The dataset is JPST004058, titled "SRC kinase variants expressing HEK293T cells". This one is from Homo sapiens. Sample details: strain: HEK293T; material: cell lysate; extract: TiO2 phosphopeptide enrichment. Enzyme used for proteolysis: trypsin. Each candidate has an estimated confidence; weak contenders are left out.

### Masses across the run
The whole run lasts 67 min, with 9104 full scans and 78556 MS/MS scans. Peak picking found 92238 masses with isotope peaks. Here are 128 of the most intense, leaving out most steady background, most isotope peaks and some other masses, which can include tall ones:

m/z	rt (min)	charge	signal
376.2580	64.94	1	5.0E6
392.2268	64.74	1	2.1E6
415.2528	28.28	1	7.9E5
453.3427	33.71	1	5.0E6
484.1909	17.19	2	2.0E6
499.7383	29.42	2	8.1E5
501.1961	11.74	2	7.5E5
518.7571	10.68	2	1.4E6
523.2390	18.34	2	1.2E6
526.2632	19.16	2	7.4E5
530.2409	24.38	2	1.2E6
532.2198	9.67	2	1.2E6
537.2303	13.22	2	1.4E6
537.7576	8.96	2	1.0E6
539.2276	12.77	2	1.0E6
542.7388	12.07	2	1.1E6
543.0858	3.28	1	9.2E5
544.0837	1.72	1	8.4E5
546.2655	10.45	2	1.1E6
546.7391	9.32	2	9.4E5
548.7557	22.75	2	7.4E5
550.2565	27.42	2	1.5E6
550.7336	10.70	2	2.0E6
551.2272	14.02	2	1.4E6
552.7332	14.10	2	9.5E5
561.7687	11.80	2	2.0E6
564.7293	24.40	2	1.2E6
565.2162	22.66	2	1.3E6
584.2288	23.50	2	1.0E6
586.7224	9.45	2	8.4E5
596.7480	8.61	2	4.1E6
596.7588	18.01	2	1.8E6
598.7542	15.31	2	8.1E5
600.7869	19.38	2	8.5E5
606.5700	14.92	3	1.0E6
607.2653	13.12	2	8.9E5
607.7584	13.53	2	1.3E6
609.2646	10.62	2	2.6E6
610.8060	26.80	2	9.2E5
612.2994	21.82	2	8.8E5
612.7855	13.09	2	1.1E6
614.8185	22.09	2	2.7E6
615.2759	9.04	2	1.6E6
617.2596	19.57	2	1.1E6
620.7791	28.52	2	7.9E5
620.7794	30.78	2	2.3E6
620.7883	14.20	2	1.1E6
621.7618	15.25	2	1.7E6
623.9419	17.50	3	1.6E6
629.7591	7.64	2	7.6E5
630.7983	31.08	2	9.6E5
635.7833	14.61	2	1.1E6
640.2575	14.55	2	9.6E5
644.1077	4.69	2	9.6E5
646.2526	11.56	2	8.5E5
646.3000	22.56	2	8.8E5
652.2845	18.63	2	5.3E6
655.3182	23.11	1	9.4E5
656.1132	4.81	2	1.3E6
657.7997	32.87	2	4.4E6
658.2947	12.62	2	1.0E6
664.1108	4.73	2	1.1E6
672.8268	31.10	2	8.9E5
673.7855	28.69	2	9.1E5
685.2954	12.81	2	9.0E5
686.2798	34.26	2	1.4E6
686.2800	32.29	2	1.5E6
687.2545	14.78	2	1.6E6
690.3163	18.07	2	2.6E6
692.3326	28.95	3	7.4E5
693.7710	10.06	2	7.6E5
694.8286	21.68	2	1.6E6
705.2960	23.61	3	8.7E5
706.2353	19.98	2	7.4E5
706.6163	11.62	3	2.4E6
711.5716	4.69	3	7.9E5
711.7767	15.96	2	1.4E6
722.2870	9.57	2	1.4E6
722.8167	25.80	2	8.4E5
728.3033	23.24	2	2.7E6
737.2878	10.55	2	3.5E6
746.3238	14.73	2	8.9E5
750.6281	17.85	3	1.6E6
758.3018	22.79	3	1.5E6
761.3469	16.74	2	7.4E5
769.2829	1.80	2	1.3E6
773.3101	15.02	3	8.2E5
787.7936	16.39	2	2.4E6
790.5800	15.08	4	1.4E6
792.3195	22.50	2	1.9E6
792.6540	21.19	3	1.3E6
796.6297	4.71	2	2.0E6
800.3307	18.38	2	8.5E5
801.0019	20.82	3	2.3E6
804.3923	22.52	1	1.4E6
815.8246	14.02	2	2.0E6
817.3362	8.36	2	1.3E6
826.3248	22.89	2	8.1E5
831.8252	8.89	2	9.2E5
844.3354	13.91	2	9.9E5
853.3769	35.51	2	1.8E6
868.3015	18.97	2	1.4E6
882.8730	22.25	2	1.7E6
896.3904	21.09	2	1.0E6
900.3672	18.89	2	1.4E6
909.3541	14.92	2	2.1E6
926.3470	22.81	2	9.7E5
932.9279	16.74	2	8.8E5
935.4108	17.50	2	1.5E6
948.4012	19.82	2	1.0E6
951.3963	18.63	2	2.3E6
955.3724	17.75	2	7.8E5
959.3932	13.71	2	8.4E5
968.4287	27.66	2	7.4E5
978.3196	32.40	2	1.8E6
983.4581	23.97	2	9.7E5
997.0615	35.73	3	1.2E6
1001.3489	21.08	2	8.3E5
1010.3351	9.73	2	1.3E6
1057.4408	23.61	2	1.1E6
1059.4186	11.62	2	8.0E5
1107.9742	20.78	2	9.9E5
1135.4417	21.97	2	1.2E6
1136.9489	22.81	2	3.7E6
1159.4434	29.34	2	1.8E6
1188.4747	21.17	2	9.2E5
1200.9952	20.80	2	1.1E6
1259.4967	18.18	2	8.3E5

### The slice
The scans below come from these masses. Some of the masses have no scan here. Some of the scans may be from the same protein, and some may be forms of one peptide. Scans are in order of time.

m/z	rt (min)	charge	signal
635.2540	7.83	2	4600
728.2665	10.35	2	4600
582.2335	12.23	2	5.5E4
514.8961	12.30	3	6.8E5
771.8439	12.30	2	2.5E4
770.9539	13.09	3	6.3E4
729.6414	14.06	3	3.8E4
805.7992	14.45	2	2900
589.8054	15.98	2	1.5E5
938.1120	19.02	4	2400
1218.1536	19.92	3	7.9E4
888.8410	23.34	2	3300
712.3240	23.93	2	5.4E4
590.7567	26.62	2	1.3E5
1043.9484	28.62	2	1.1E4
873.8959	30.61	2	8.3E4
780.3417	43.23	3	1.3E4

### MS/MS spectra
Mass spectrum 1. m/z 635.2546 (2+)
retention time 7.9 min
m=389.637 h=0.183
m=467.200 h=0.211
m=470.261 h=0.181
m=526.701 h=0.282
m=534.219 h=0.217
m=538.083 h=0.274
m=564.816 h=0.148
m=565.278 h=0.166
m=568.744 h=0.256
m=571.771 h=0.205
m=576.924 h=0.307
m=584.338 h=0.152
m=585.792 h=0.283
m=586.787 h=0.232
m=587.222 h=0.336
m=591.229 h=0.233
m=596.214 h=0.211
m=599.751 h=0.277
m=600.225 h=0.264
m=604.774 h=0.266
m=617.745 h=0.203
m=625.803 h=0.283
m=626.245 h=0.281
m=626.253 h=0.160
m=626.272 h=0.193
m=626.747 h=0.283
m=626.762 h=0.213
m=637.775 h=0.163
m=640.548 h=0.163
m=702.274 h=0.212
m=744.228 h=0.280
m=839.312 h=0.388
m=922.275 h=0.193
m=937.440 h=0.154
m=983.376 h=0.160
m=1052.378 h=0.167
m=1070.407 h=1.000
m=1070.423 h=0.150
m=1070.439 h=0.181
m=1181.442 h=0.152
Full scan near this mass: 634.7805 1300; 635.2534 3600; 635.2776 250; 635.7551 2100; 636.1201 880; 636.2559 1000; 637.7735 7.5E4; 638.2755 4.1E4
Candidate: AQSGSDSS(+79.97)PEPK, 0.65 / AQSGSDS(+79.97)SPEPK, 0.15 / AQSGS(+79.97)DSSPEPK, 0.10
Protein: Serine/arginine repetitive matrix protein 2 (SRRM2, Q9UQ35)
Explained peaks for the leading candidate: 1070.407 is y10, 839.312 is y7, 626.747 is precursor-NH3++, 526.701 is y10-H2O++, 626.245 is precursor-H2O++, 591.229 is y11-NH3++, 702.274 is b8-H3PO4, 470.261 is y4, 1052.378 is y10-H2O, 983.376 is y9, 1181.442 is y11-NH3

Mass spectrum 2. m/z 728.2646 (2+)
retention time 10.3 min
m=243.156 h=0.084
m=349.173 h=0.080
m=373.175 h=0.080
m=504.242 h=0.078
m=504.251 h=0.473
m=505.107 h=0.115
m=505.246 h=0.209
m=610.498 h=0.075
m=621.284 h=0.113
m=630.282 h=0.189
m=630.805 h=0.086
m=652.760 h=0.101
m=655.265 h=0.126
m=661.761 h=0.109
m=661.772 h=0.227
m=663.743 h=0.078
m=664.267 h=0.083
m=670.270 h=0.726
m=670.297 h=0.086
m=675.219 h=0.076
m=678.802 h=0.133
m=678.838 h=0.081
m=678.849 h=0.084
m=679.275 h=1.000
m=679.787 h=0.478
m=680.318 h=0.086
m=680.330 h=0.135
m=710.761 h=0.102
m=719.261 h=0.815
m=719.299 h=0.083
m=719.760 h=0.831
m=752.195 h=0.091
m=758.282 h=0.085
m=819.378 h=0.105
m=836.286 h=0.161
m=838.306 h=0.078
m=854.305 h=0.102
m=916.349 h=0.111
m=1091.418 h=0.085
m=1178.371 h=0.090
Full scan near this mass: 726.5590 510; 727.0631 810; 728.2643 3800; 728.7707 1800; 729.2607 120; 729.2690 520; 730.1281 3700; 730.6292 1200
Candidate: ERSS(+79.97)SASS(+79.97)PEMK, 0.35 / ERS(+79.97)SSASS(+79.97)PEMK, 0.25 / ERSS(+79.97)SAS(+79.97)SPEMK, 0.10 / ERS(+79.97)SSAS(+79.97)SPEMK, 0.05
Protein: Serine/arginine repetitive matrix protein 2 (SRRM2, Q9UQ35), if the peptide is right
Explained peaks for the leading candidate: 679.275 is precursor-H3PO4++, 719.760 is precursor-NH3++, 719.261 is precursor-H2O++, 504.251 is y4, 916.349 is y8, 854.305 is b8-H3PO4, 1178.371 is b10, 758.282 is y6, 663.743 is y11++

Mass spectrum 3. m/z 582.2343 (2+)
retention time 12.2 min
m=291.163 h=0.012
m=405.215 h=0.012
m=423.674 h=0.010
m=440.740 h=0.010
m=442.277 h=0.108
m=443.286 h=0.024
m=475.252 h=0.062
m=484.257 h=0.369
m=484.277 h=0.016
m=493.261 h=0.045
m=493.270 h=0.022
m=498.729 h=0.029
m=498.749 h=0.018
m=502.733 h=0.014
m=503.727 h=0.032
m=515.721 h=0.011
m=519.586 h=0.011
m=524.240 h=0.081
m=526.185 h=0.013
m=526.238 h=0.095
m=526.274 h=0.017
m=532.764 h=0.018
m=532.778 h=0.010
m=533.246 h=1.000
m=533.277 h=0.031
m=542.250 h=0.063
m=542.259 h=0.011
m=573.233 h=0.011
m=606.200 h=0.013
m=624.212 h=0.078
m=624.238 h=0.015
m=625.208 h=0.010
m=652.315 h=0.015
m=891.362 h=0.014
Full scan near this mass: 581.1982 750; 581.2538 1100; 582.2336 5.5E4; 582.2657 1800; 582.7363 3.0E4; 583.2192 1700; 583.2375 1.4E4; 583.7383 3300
Candidate: S(+79.97)RSGSS(+79.97)PGLR, 0.55 / SRS(+79.97)GSS(+79.97)PGLR, 0.10 / S(+79.97)RSGS(+79.97)SPGLR, 0.10 / SRSGS(+79.97)S(+79.97)PGLR, 0.05
Protein: Serine/arginine repetitive matrix protein 2 (SRRM2, Q9UQ35), if the peptide is right
Explained peaks for the leading candidate: 533.246 is precursor-H3PO4++, 442.277 is y4, 624.212 is b6-H3PO4, 498.729 is y9++, 891.362 is b9-H3PO4, 573.233 is precursor-H2O++

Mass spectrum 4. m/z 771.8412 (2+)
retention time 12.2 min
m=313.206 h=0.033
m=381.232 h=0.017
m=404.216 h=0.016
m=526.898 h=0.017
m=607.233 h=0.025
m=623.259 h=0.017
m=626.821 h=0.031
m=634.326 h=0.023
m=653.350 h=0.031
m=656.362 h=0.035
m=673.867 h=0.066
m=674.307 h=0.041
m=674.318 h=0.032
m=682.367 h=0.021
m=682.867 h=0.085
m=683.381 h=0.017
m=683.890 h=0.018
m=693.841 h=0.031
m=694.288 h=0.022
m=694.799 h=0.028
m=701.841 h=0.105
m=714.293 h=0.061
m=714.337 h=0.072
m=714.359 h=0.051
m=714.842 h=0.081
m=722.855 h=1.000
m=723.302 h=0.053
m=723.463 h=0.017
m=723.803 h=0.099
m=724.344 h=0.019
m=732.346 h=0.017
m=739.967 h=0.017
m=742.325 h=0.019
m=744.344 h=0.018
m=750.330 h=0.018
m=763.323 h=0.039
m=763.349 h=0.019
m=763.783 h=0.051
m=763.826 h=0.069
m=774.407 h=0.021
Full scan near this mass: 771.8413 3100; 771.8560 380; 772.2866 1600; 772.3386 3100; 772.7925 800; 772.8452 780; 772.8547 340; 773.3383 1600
Candidate: RRET(+79.97)PS(+79.97)PRPMR, 0.90
Protein: Serine/arginine repetitive matrix protein 2 (SRRM2, Q9UQ35)
Explained peaks: 722.855 is precursor-H3PO4++, 763.826 is precursor-NH3++ iso1, 763.323 is precursor-NH3++, 656.362 is y5, 313.206 is b2, 607.233 is y9-NH3++, 623.259 is b4

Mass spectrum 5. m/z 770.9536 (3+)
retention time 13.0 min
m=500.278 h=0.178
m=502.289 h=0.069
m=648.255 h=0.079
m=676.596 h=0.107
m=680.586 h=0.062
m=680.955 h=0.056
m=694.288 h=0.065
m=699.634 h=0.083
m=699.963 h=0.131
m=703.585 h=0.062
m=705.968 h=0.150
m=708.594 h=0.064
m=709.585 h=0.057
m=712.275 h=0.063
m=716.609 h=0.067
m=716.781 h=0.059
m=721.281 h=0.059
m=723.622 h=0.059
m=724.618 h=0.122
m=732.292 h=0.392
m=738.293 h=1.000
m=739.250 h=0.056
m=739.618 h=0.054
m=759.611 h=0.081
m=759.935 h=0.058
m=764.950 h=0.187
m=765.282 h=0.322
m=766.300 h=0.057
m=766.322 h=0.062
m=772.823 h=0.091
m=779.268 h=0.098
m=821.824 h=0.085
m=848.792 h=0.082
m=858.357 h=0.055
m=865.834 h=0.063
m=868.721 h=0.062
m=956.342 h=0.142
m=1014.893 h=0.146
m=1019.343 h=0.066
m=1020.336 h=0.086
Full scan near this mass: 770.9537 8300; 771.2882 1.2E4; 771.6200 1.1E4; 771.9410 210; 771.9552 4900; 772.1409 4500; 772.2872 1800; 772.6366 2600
Candidate: no peptide assigned

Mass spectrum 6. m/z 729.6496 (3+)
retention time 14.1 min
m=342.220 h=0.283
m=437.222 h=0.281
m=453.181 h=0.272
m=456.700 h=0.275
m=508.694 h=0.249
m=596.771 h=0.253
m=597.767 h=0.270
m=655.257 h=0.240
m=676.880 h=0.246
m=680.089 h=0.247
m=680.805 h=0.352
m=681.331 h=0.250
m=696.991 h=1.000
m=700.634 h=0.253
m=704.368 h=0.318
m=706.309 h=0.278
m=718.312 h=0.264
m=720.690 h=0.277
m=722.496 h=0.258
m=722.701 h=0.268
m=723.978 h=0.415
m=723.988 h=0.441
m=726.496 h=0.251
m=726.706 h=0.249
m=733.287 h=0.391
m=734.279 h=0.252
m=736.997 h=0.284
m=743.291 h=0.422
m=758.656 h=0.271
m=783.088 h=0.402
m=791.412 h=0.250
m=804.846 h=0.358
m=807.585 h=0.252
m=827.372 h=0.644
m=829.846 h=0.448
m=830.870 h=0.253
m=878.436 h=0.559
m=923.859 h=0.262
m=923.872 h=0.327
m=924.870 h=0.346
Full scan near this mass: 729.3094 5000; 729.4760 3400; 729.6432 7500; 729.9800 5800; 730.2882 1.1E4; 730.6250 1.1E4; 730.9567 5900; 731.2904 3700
Candidate: GRGPSPEGS(+79.97)SSTESSPEHPPK, 0.30 / GRGPS(+79.97)PEGSSSTESSPEHPPK, 0.25 / GRGPSPEGSSS(+79.97)TESSPEHPPK, 0.15 / GRGPSPEGSS(+79.97)STESSPEHPPK, 0.15
Protein: Serine/arginine repetitive matrix protein 2 (SRRM2, Q9UQ35)
Explained peaks for the leading candidate: 696.991 is precursor-H3PO4+++, 878.436 is y8, 723.978 is precursor-NH3+++, 733.287 is b15-H2O++, 923.872 is b18++, 704.368 is y6, 437.222 is b5-H2O, 453.181 is b9++, 681.331 is b7, 791.412 is y7, 655.257 is b13++

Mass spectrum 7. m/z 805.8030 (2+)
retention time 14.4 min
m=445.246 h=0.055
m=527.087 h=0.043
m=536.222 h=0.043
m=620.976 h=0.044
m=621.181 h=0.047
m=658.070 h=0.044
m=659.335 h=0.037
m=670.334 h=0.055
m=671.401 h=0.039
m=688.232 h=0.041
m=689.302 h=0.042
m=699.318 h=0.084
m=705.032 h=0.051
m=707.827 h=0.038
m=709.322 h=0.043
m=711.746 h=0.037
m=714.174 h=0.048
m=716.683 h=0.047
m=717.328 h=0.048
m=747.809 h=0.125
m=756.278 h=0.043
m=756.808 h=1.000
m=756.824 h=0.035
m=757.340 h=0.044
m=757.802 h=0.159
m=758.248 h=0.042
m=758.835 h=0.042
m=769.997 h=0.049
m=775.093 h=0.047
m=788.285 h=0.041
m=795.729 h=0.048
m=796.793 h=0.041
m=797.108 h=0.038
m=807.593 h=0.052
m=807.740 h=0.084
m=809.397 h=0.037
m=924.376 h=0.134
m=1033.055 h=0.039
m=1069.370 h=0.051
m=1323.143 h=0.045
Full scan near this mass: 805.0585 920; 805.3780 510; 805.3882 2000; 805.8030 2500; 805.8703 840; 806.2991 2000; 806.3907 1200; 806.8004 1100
Candidate: unknown

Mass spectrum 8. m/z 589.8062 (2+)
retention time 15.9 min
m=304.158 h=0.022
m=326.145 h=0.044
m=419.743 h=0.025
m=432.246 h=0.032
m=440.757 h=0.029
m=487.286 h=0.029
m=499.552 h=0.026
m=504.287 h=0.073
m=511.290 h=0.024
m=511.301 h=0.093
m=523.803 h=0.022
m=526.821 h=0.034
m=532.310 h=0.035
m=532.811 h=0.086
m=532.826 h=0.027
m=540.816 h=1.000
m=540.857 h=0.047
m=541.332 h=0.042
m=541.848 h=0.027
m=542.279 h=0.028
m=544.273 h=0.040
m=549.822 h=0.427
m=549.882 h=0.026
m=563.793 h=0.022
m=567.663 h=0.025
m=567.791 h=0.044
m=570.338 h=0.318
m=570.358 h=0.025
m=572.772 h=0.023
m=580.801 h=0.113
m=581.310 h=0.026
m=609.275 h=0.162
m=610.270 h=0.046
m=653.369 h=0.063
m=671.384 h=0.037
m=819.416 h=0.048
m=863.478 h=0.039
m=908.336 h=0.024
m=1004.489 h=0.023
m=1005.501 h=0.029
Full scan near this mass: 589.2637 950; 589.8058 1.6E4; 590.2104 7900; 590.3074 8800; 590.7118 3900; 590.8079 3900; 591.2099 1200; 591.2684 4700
Candidate: TVART(+79.97)PLGQR, 0.85 / T(+79.97)VARTPLGQR, 0.10
Protein: Serine/arginine repetitive matrix protein 2 (SRRM2, Q9UQ35)
Explained peaks for the leading candidate: 540.816 is precursor-H3PO4++, 570.338 is y5, 609.275 is b5, 580.801 is precursor-H2O++, 511.301 is b5-H3PO4, 653.369 is y6-H3PO4, 819.416 is b7, 440.757 is y8-H3PO4++, 1004.489 is b9

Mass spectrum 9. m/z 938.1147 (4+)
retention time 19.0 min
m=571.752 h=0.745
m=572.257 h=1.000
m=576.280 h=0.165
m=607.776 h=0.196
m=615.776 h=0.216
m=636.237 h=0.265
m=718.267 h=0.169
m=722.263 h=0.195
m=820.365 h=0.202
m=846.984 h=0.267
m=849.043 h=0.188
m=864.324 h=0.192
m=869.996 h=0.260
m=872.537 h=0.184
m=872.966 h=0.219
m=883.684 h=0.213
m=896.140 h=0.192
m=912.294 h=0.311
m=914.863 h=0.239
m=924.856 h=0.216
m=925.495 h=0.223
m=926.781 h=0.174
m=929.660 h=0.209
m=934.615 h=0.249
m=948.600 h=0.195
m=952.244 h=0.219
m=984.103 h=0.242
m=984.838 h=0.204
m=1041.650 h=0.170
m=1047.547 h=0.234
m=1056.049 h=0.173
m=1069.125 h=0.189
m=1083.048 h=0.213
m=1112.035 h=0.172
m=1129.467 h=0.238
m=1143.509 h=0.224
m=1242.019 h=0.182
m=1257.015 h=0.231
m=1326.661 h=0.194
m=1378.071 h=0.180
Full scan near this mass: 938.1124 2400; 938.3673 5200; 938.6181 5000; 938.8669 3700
Candidate: QRSDDES(+79.97)PSTSSGSS(+79.97)DADQRDPAAPEPEEQEER, 0.05 / QRSDDES(+79.97)PSTSSGS(+79.97)SDADQRDPAAPEPEEQEER, 0.05 / QRSDDES(+79.97)PSTSS(+79.97)GSSDADQRDPAAPEPEEQEER, 0.05 / QRSDDES(+79.97)PSTS(+79.97)SGSSDADQRDPAAPEPEEQEER, 0.05
Protein: Ubiquitin-conjugating enzyme E2 E3 (UBE2E3, Q969T4), if the peptide is right
Explained peaks for the leading candidate: 572.257 is y9++ iso1, 571.752 is y9++, 869.996 is b24+++, 1378.071 is y25++

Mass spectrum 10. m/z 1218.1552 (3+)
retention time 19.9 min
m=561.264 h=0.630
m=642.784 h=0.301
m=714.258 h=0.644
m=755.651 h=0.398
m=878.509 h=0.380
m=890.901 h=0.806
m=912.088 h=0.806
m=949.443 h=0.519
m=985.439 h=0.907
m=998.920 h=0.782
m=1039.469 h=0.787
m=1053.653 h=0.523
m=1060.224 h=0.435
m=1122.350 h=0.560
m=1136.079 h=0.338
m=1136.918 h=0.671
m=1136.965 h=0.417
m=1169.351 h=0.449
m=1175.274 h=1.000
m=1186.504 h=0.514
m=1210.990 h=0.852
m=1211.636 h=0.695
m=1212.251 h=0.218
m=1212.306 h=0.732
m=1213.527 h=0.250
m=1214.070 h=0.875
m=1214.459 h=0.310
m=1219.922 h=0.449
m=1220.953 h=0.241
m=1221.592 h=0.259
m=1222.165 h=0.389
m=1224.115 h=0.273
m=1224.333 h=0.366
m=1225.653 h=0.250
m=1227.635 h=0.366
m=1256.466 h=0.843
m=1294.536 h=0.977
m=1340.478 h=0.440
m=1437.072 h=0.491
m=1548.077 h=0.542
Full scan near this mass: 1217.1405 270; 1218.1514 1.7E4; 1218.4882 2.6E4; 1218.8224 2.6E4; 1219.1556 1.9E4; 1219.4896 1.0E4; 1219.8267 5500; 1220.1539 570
Candidate: (-17.03)-QRSDDES(+79.97)PSTSSGSSDADQRDPAAPEPEEQEER, 0.25 / (-17.03)-QRSDDESPS(+79.97)TSSGSSDADQRDPAAPEPEEQEER, 0.05 / (-17.03)-QRSDDESPSTSSGSS(+79.97)DADQRDPAAPEPEEQEER, 0.05 / (-17.03)-QRSDDESPSTS(+79.97)SGSSDADQRDPAAPEPEEQEER, 0.05
Protein: Ubiquitin-conjugating enzyme E2 E3 (UBE2E3, Q969T4), if the peptide is right
Explained peaks for the leading candidate: 1294.536 is y24++, 890.901 is y15++, 714.258 is b6, 561.264 is y4, 1340.478 is b12, 642.784 is y11++, 1213.527 is y10

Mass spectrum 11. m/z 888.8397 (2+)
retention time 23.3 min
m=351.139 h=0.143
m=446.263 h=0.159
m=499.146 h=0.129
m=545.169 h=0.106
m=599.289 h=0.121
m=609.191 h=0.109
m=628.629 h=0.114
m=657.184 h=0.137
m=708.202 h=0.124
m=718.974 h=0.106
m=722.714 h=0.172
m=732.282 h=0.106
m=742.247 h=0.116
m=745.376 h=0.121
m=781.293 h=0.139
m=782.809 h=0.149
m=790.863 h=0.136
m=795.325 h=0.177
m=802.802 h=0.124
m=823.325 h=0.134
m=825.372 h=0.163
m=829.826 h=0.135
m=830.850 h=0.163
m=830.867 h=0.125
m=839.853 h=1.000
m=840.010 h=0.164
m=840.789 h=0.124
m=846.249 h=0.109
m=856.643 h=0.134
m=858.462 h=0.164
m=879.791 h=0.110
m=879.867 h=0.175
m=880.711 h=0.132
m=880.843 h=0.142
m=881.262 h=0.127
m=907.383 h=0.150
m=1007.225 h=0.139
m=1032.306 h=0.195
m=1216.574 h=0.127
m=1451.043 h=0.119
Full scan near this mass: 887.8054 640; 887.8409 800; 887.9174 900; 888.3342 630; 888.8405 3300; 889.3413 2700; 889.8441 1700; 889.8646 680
Candidate: S(+79.97)SGHS(+79.97)SSELSPDAVEK, 0.20 / S(+79.97)SGHSS(+79.97)SELSPDAVEK, 0.15 / S(+79.97)SGHSSS(+79.97)ELSPDAVEK, 0.10 / SS(+79.97)GHS(+79.97)SSELSPDAVEK, 0.10
Protein: Serine/arginine repetitive matrix protein 2 (SRRM2, Q9UQ35), if the peptide is right
Explained peaks for the leading candidate: 839.853 is precursor-H3PO4++, 1032.306 is b9, 858.462 is y8, 446.263 is y4, 351.139 is b4-H3PO4, 745.376 is y7, 742.247 is b14-H2O++

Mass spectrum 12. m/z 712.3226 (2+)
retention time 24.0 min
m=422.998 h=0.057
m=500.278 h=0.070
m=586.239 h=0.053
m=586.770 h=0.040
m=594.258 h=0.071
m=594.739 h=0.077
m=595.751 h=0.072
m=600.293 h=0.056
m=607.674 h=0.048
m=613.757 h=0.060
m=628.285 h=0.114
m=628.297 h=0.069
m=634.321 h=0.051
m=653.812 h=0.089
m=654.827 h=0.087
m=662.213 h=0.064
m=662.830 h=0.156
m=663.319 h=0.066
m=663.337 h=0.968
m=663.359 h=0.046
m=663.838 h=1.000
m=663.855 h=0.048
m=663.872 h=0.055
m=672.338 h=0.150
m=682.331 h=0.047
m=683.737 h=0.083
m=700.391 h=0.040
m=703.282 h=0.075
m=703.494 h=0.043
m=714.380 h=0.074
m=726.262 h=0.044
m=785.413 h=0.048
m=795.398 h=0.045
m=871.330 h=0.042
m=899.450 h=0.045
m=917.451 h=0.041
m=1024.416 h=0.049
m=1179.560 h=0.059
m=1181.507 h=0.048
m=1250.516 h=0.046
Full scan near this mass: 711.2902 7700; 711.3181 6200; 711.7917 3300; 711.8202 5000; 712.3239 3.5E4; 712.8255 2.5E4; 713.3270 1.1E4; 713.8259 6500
Candidate: SRPS(+79.97)MSPTPLDR, 0.25 / S(+79.97)RPSMSPTPLDR, 0.25 / SRPSMS(+79.97)PTPLDR, 0.05
Protein: Serine/arginine repetitive matrix protein 2 (SRRM2, Q9UQ35), if the peptide is right
Explained peaks for the leading candidate: 663.838 is precursor-H3PO4++ iso1, 663.337 is precursor-H3PO4++, 628.285 is b6-H3PO4, 500.278 is y4, 785.413 is y7, 726.262 is b6

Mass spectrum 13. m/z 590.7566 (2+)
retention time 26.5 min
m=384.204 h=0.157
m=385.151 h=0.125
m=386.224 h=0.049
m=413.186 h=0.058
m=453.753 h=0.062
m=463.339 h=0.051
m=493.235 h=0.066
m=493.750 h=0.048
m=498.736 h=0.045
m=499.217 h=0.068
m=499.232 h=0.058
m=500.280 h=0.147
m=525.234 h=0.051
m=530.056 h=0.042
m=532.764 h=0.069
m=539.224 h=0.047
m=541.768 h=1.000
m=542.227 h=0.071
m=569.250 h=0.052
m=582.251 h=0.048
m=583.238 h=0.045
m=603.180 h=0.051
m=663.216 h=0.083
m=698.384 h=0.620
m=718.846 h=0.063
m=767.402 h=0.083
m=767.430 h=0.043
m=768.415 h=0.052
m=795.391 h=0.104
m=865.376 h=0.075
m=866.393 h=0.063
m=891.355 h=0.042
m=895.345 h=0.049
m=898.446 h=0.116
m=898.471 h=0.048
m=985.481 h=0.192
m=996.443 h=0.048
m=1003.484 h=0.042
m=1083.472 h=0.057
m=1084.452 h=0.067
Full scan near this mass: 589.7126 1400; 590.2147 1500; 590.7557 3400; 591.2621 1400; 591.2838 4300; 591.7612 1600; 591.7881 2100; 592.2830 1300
Candidate: PSMS(+79.97)PTPLDR, 0.60
Protein: Serine/arginine repetitive matrix protein 2 (SRRM2, Q9UQ35), if the peptide is right
Explained peaks: 541.768 is precursor-H3PO4++, 698.384 is y6, 985.481 is y9-H3PO4, 384.204 is y7-H3PO4++, 500.280 is y4, 385.151 is b4-H3PO4, 898.446 is y8-H3PO4, 663.216 is b6-H2O, 767.402 is y7-H3PO4, 865.376 is y7, 542.227 is y9++, 493.235 is y9-H3PO4++, 1083.472 is y9, 582.251 is precursor-NH3++, 891.355 is b8

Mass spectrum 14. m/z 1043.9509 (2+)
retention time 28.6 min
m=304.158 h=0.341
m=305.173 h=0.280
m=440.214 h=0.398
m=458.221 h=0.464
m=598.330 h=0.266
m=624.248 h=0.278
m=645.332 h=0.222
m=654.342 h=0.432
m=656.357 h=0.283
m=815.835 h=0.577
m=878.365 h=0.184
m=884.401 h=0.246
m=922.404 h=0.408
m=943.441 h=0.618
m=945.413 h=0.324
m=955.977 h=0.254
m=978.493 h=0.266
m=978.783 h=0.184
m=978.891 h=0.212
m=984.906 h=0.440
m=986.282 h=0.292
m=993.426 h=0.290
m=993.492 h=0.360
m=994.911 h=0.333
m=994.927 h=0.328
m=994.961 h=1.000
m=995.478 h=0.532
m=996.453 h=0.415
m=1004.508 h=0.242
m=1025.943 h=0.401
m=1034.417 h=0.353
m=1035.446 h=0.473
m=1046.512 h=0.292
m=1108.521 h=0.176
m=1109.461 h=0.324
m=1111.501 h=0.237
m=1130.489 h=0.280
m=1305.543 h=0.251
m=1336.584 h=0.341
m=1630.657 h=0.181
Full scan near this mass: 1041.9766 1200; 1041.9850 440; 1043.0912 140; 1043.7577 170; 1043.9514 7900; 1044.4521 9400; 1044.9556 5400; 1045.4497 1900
Candidate: TPASTPVSGT(+79.97)PQAS(+79.97)PMIER, 0.60 / TPASTPVS(+79.97)GTPQAS(+79.97)PMIER, 0.25
Protein: BAR/IMD domain-containing adapter protein 2-like 1 (BAIAP2L1, Q9UHR4)
Explained peaks for the leading candidate: 994.961 is precursor-H3PO4++, 1035.446 is precursor-NH3++, 458.221 is b5, 984.906 is y18-NH3++, 654.342 is b7, 440.214 is b5-H2O, 304.158 is y2, 993.426 is y18++, 978.493 is b11-H3PO4, 645.332 is y5

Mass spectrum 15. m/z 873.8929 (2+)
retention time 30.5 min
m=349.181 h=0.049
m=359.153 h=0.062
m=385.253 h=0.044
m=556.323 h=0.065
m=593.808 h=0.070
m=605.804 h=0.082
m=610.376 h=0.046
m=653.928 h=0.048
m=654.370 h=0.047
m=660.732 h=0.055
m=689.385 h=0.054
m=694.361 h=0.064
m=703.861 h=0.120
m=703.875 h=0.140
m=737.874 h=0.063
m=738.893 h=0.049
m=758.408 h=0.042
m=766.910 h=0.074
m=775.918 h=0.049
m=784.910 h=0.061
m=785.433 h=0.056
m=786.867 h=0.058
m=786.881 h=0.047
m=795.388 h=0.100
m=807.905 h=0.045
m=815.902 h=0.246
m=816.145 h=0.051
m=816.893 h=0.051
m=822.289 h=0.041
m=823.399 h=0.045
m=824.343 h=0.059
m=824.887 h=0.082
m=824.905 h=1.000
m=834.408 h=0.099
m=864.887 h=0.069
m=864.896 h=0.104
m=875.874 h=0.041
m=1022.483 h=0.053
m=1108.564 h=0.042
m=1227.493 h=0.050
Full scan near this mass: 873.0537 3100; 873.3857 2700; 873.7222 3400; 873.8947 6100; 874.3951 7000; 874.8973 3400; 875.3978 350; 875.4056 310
Candidate: SSS(+79.97)PVTELASRS(+79.97)PIR, 0.60 / SSSPVT(+79.97)ELASRS(+79.97)PIR, 0.15 / SSSPVTELAS(+79.97)RS(+79.97)PIR, 0.10 / SSS(+79.97)PVTELAS(+79.97)RSPIR, 0.05
Protein: Serine/arginine repetitive matrix protein 2 (SRRM2, Q9UQ35)
Explained peaks for the leading candidate: 824.905 is precursor-H3PO4++, 795.388 is y6, 864.887 is precursor-H2O++, 556.323 is y10-H3PO4++, 694.361 is y12-H2O++, 737.874 is y13-H3PO4++, 786.867 is y13++, 654.370 is y12-H3PO4++, 610.376 is y5-H3PO4, 385.253 is y3, 1108.564 is y9

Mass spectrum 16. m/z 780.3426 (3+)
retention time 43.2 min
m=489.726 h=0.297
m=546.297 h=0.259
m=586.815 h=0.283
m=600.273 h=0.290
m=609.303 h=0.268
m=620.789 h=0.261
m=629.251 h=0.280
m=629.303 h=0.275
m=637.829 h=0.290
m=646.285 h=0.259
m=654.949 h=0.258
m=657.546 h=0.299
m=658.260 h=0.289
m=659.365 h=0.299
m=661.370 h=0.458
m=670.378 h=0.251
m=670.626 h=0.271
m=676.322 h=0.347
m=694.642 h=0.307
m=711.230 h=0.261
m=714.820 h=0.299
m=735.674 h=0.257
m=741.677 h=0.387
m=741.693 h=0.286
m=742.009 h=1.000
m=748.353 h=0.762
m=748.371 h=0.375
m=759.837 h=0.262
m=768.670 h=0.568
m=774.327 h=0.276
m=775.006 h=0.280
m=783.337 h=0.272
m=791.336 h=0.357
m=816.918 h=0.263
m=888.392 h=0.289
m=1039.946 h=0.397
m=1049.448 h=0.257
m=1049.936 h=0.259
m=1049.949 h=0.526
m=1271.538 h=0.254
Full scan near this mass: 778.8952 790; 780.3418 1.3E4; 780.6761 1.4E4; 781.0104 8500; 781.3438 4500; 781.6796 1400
Candidate: ELSNS(+79.97)PLRENSFGS(+79.97)PLEFR, 0.35 / ELS(+79.97)NSPLRENSFGS(+79.97)PLEFR, 0.15
Protein: Serine/arginine repetitive matrix protein 2 (SRRM2, Q9UQ35), if the peptide is right
Explained peaks for the leading candidate: 661.370 is y5, 1039.946 is y17-H2O++, 774.327 is precursor-H2O+++, 670.626 is y16+++, 759.837 is y12++, 546.297 is y4-H2O

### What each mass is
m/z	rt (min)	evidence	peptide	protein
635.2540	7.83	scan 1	AQSGSDSS(+79.97)PEPK (site uncertain)	SRRM2
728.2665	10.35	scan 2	ERSS(+79.97)SASS(+79.97)PEMK (only a guess)	SRRM2, if the peptide is right
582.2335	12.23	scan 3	S(+79.97)RSGSS(+79.97)PGLR (uncertain)	SRRM2, if the peptide is right
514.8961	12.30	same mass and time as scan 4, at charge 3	RRET(+79.97)PS(+79.97)PRPMR	SRRM2
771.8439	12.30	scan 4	RRET(+79.97)PS(+79.97)PRPMR	SRRM2
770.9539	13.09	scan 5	not assigned	-
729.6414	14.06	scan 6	GRGPSPEGS(+79.97)SSTESSPEHPPK (site uncertain)	SRRM2
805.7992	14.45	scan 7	not assigned	-
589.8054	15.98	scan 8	TVART(+79.97)PLGQR (site uncertain)	SRRM2
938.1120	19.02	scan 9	QRSDDES(+79.97)PSTSSGSS(+79.97)DADQRDPAAPEPEEQEER (only a guess)	UBE2E3, if the peptide is right
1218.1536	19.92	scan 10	(-17.03)-QRSDDES(+79.97)PSTSSGSSDADQRDPAAPEPEEQEER (only a guess)	UBE2E3, if the peptide is right
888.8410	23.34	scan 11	S(+79.97)SGHS(+79.97)SSELSPDAVEK (only a guess)	SRRM2, if the peptide is right
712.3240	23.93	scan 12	SRPS(+79.97)MSPTPLDR (only a guess)	SRRM2, if the peptide is right
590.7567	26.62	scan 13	PSMS(+79.97)PTPLDR (uncertain)	SRRM2, if the peptide is right
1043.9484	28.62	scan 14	TPASTPVSGT(+79.97)PQAS(+79.97)PMIER (site uncertain)	BAIAP2L1
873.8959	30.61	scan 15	SSS(+79.97)PVTELASRS(+79.97)PIR (site uncertain)	SRRM2
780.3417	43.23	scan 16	ELSNS(+79.97)PLRENSFGS(+79.97)PLEFR (only a guess)	SRRM2, if the peptide is right

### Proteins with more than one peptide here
- Scans 1, 4, 6, 8 and 15: 5 peptides of Serine/arginine repetitive matrix protein 2 (SRRM2, Q9UQ35). These scans cover residues 1101-1115, 1527-1536, 1614-1625, 1644-1664 and 2735-2745 of its 2752 residues. Scans 2, 3, 11, 12, 13 and 16 may belong here too.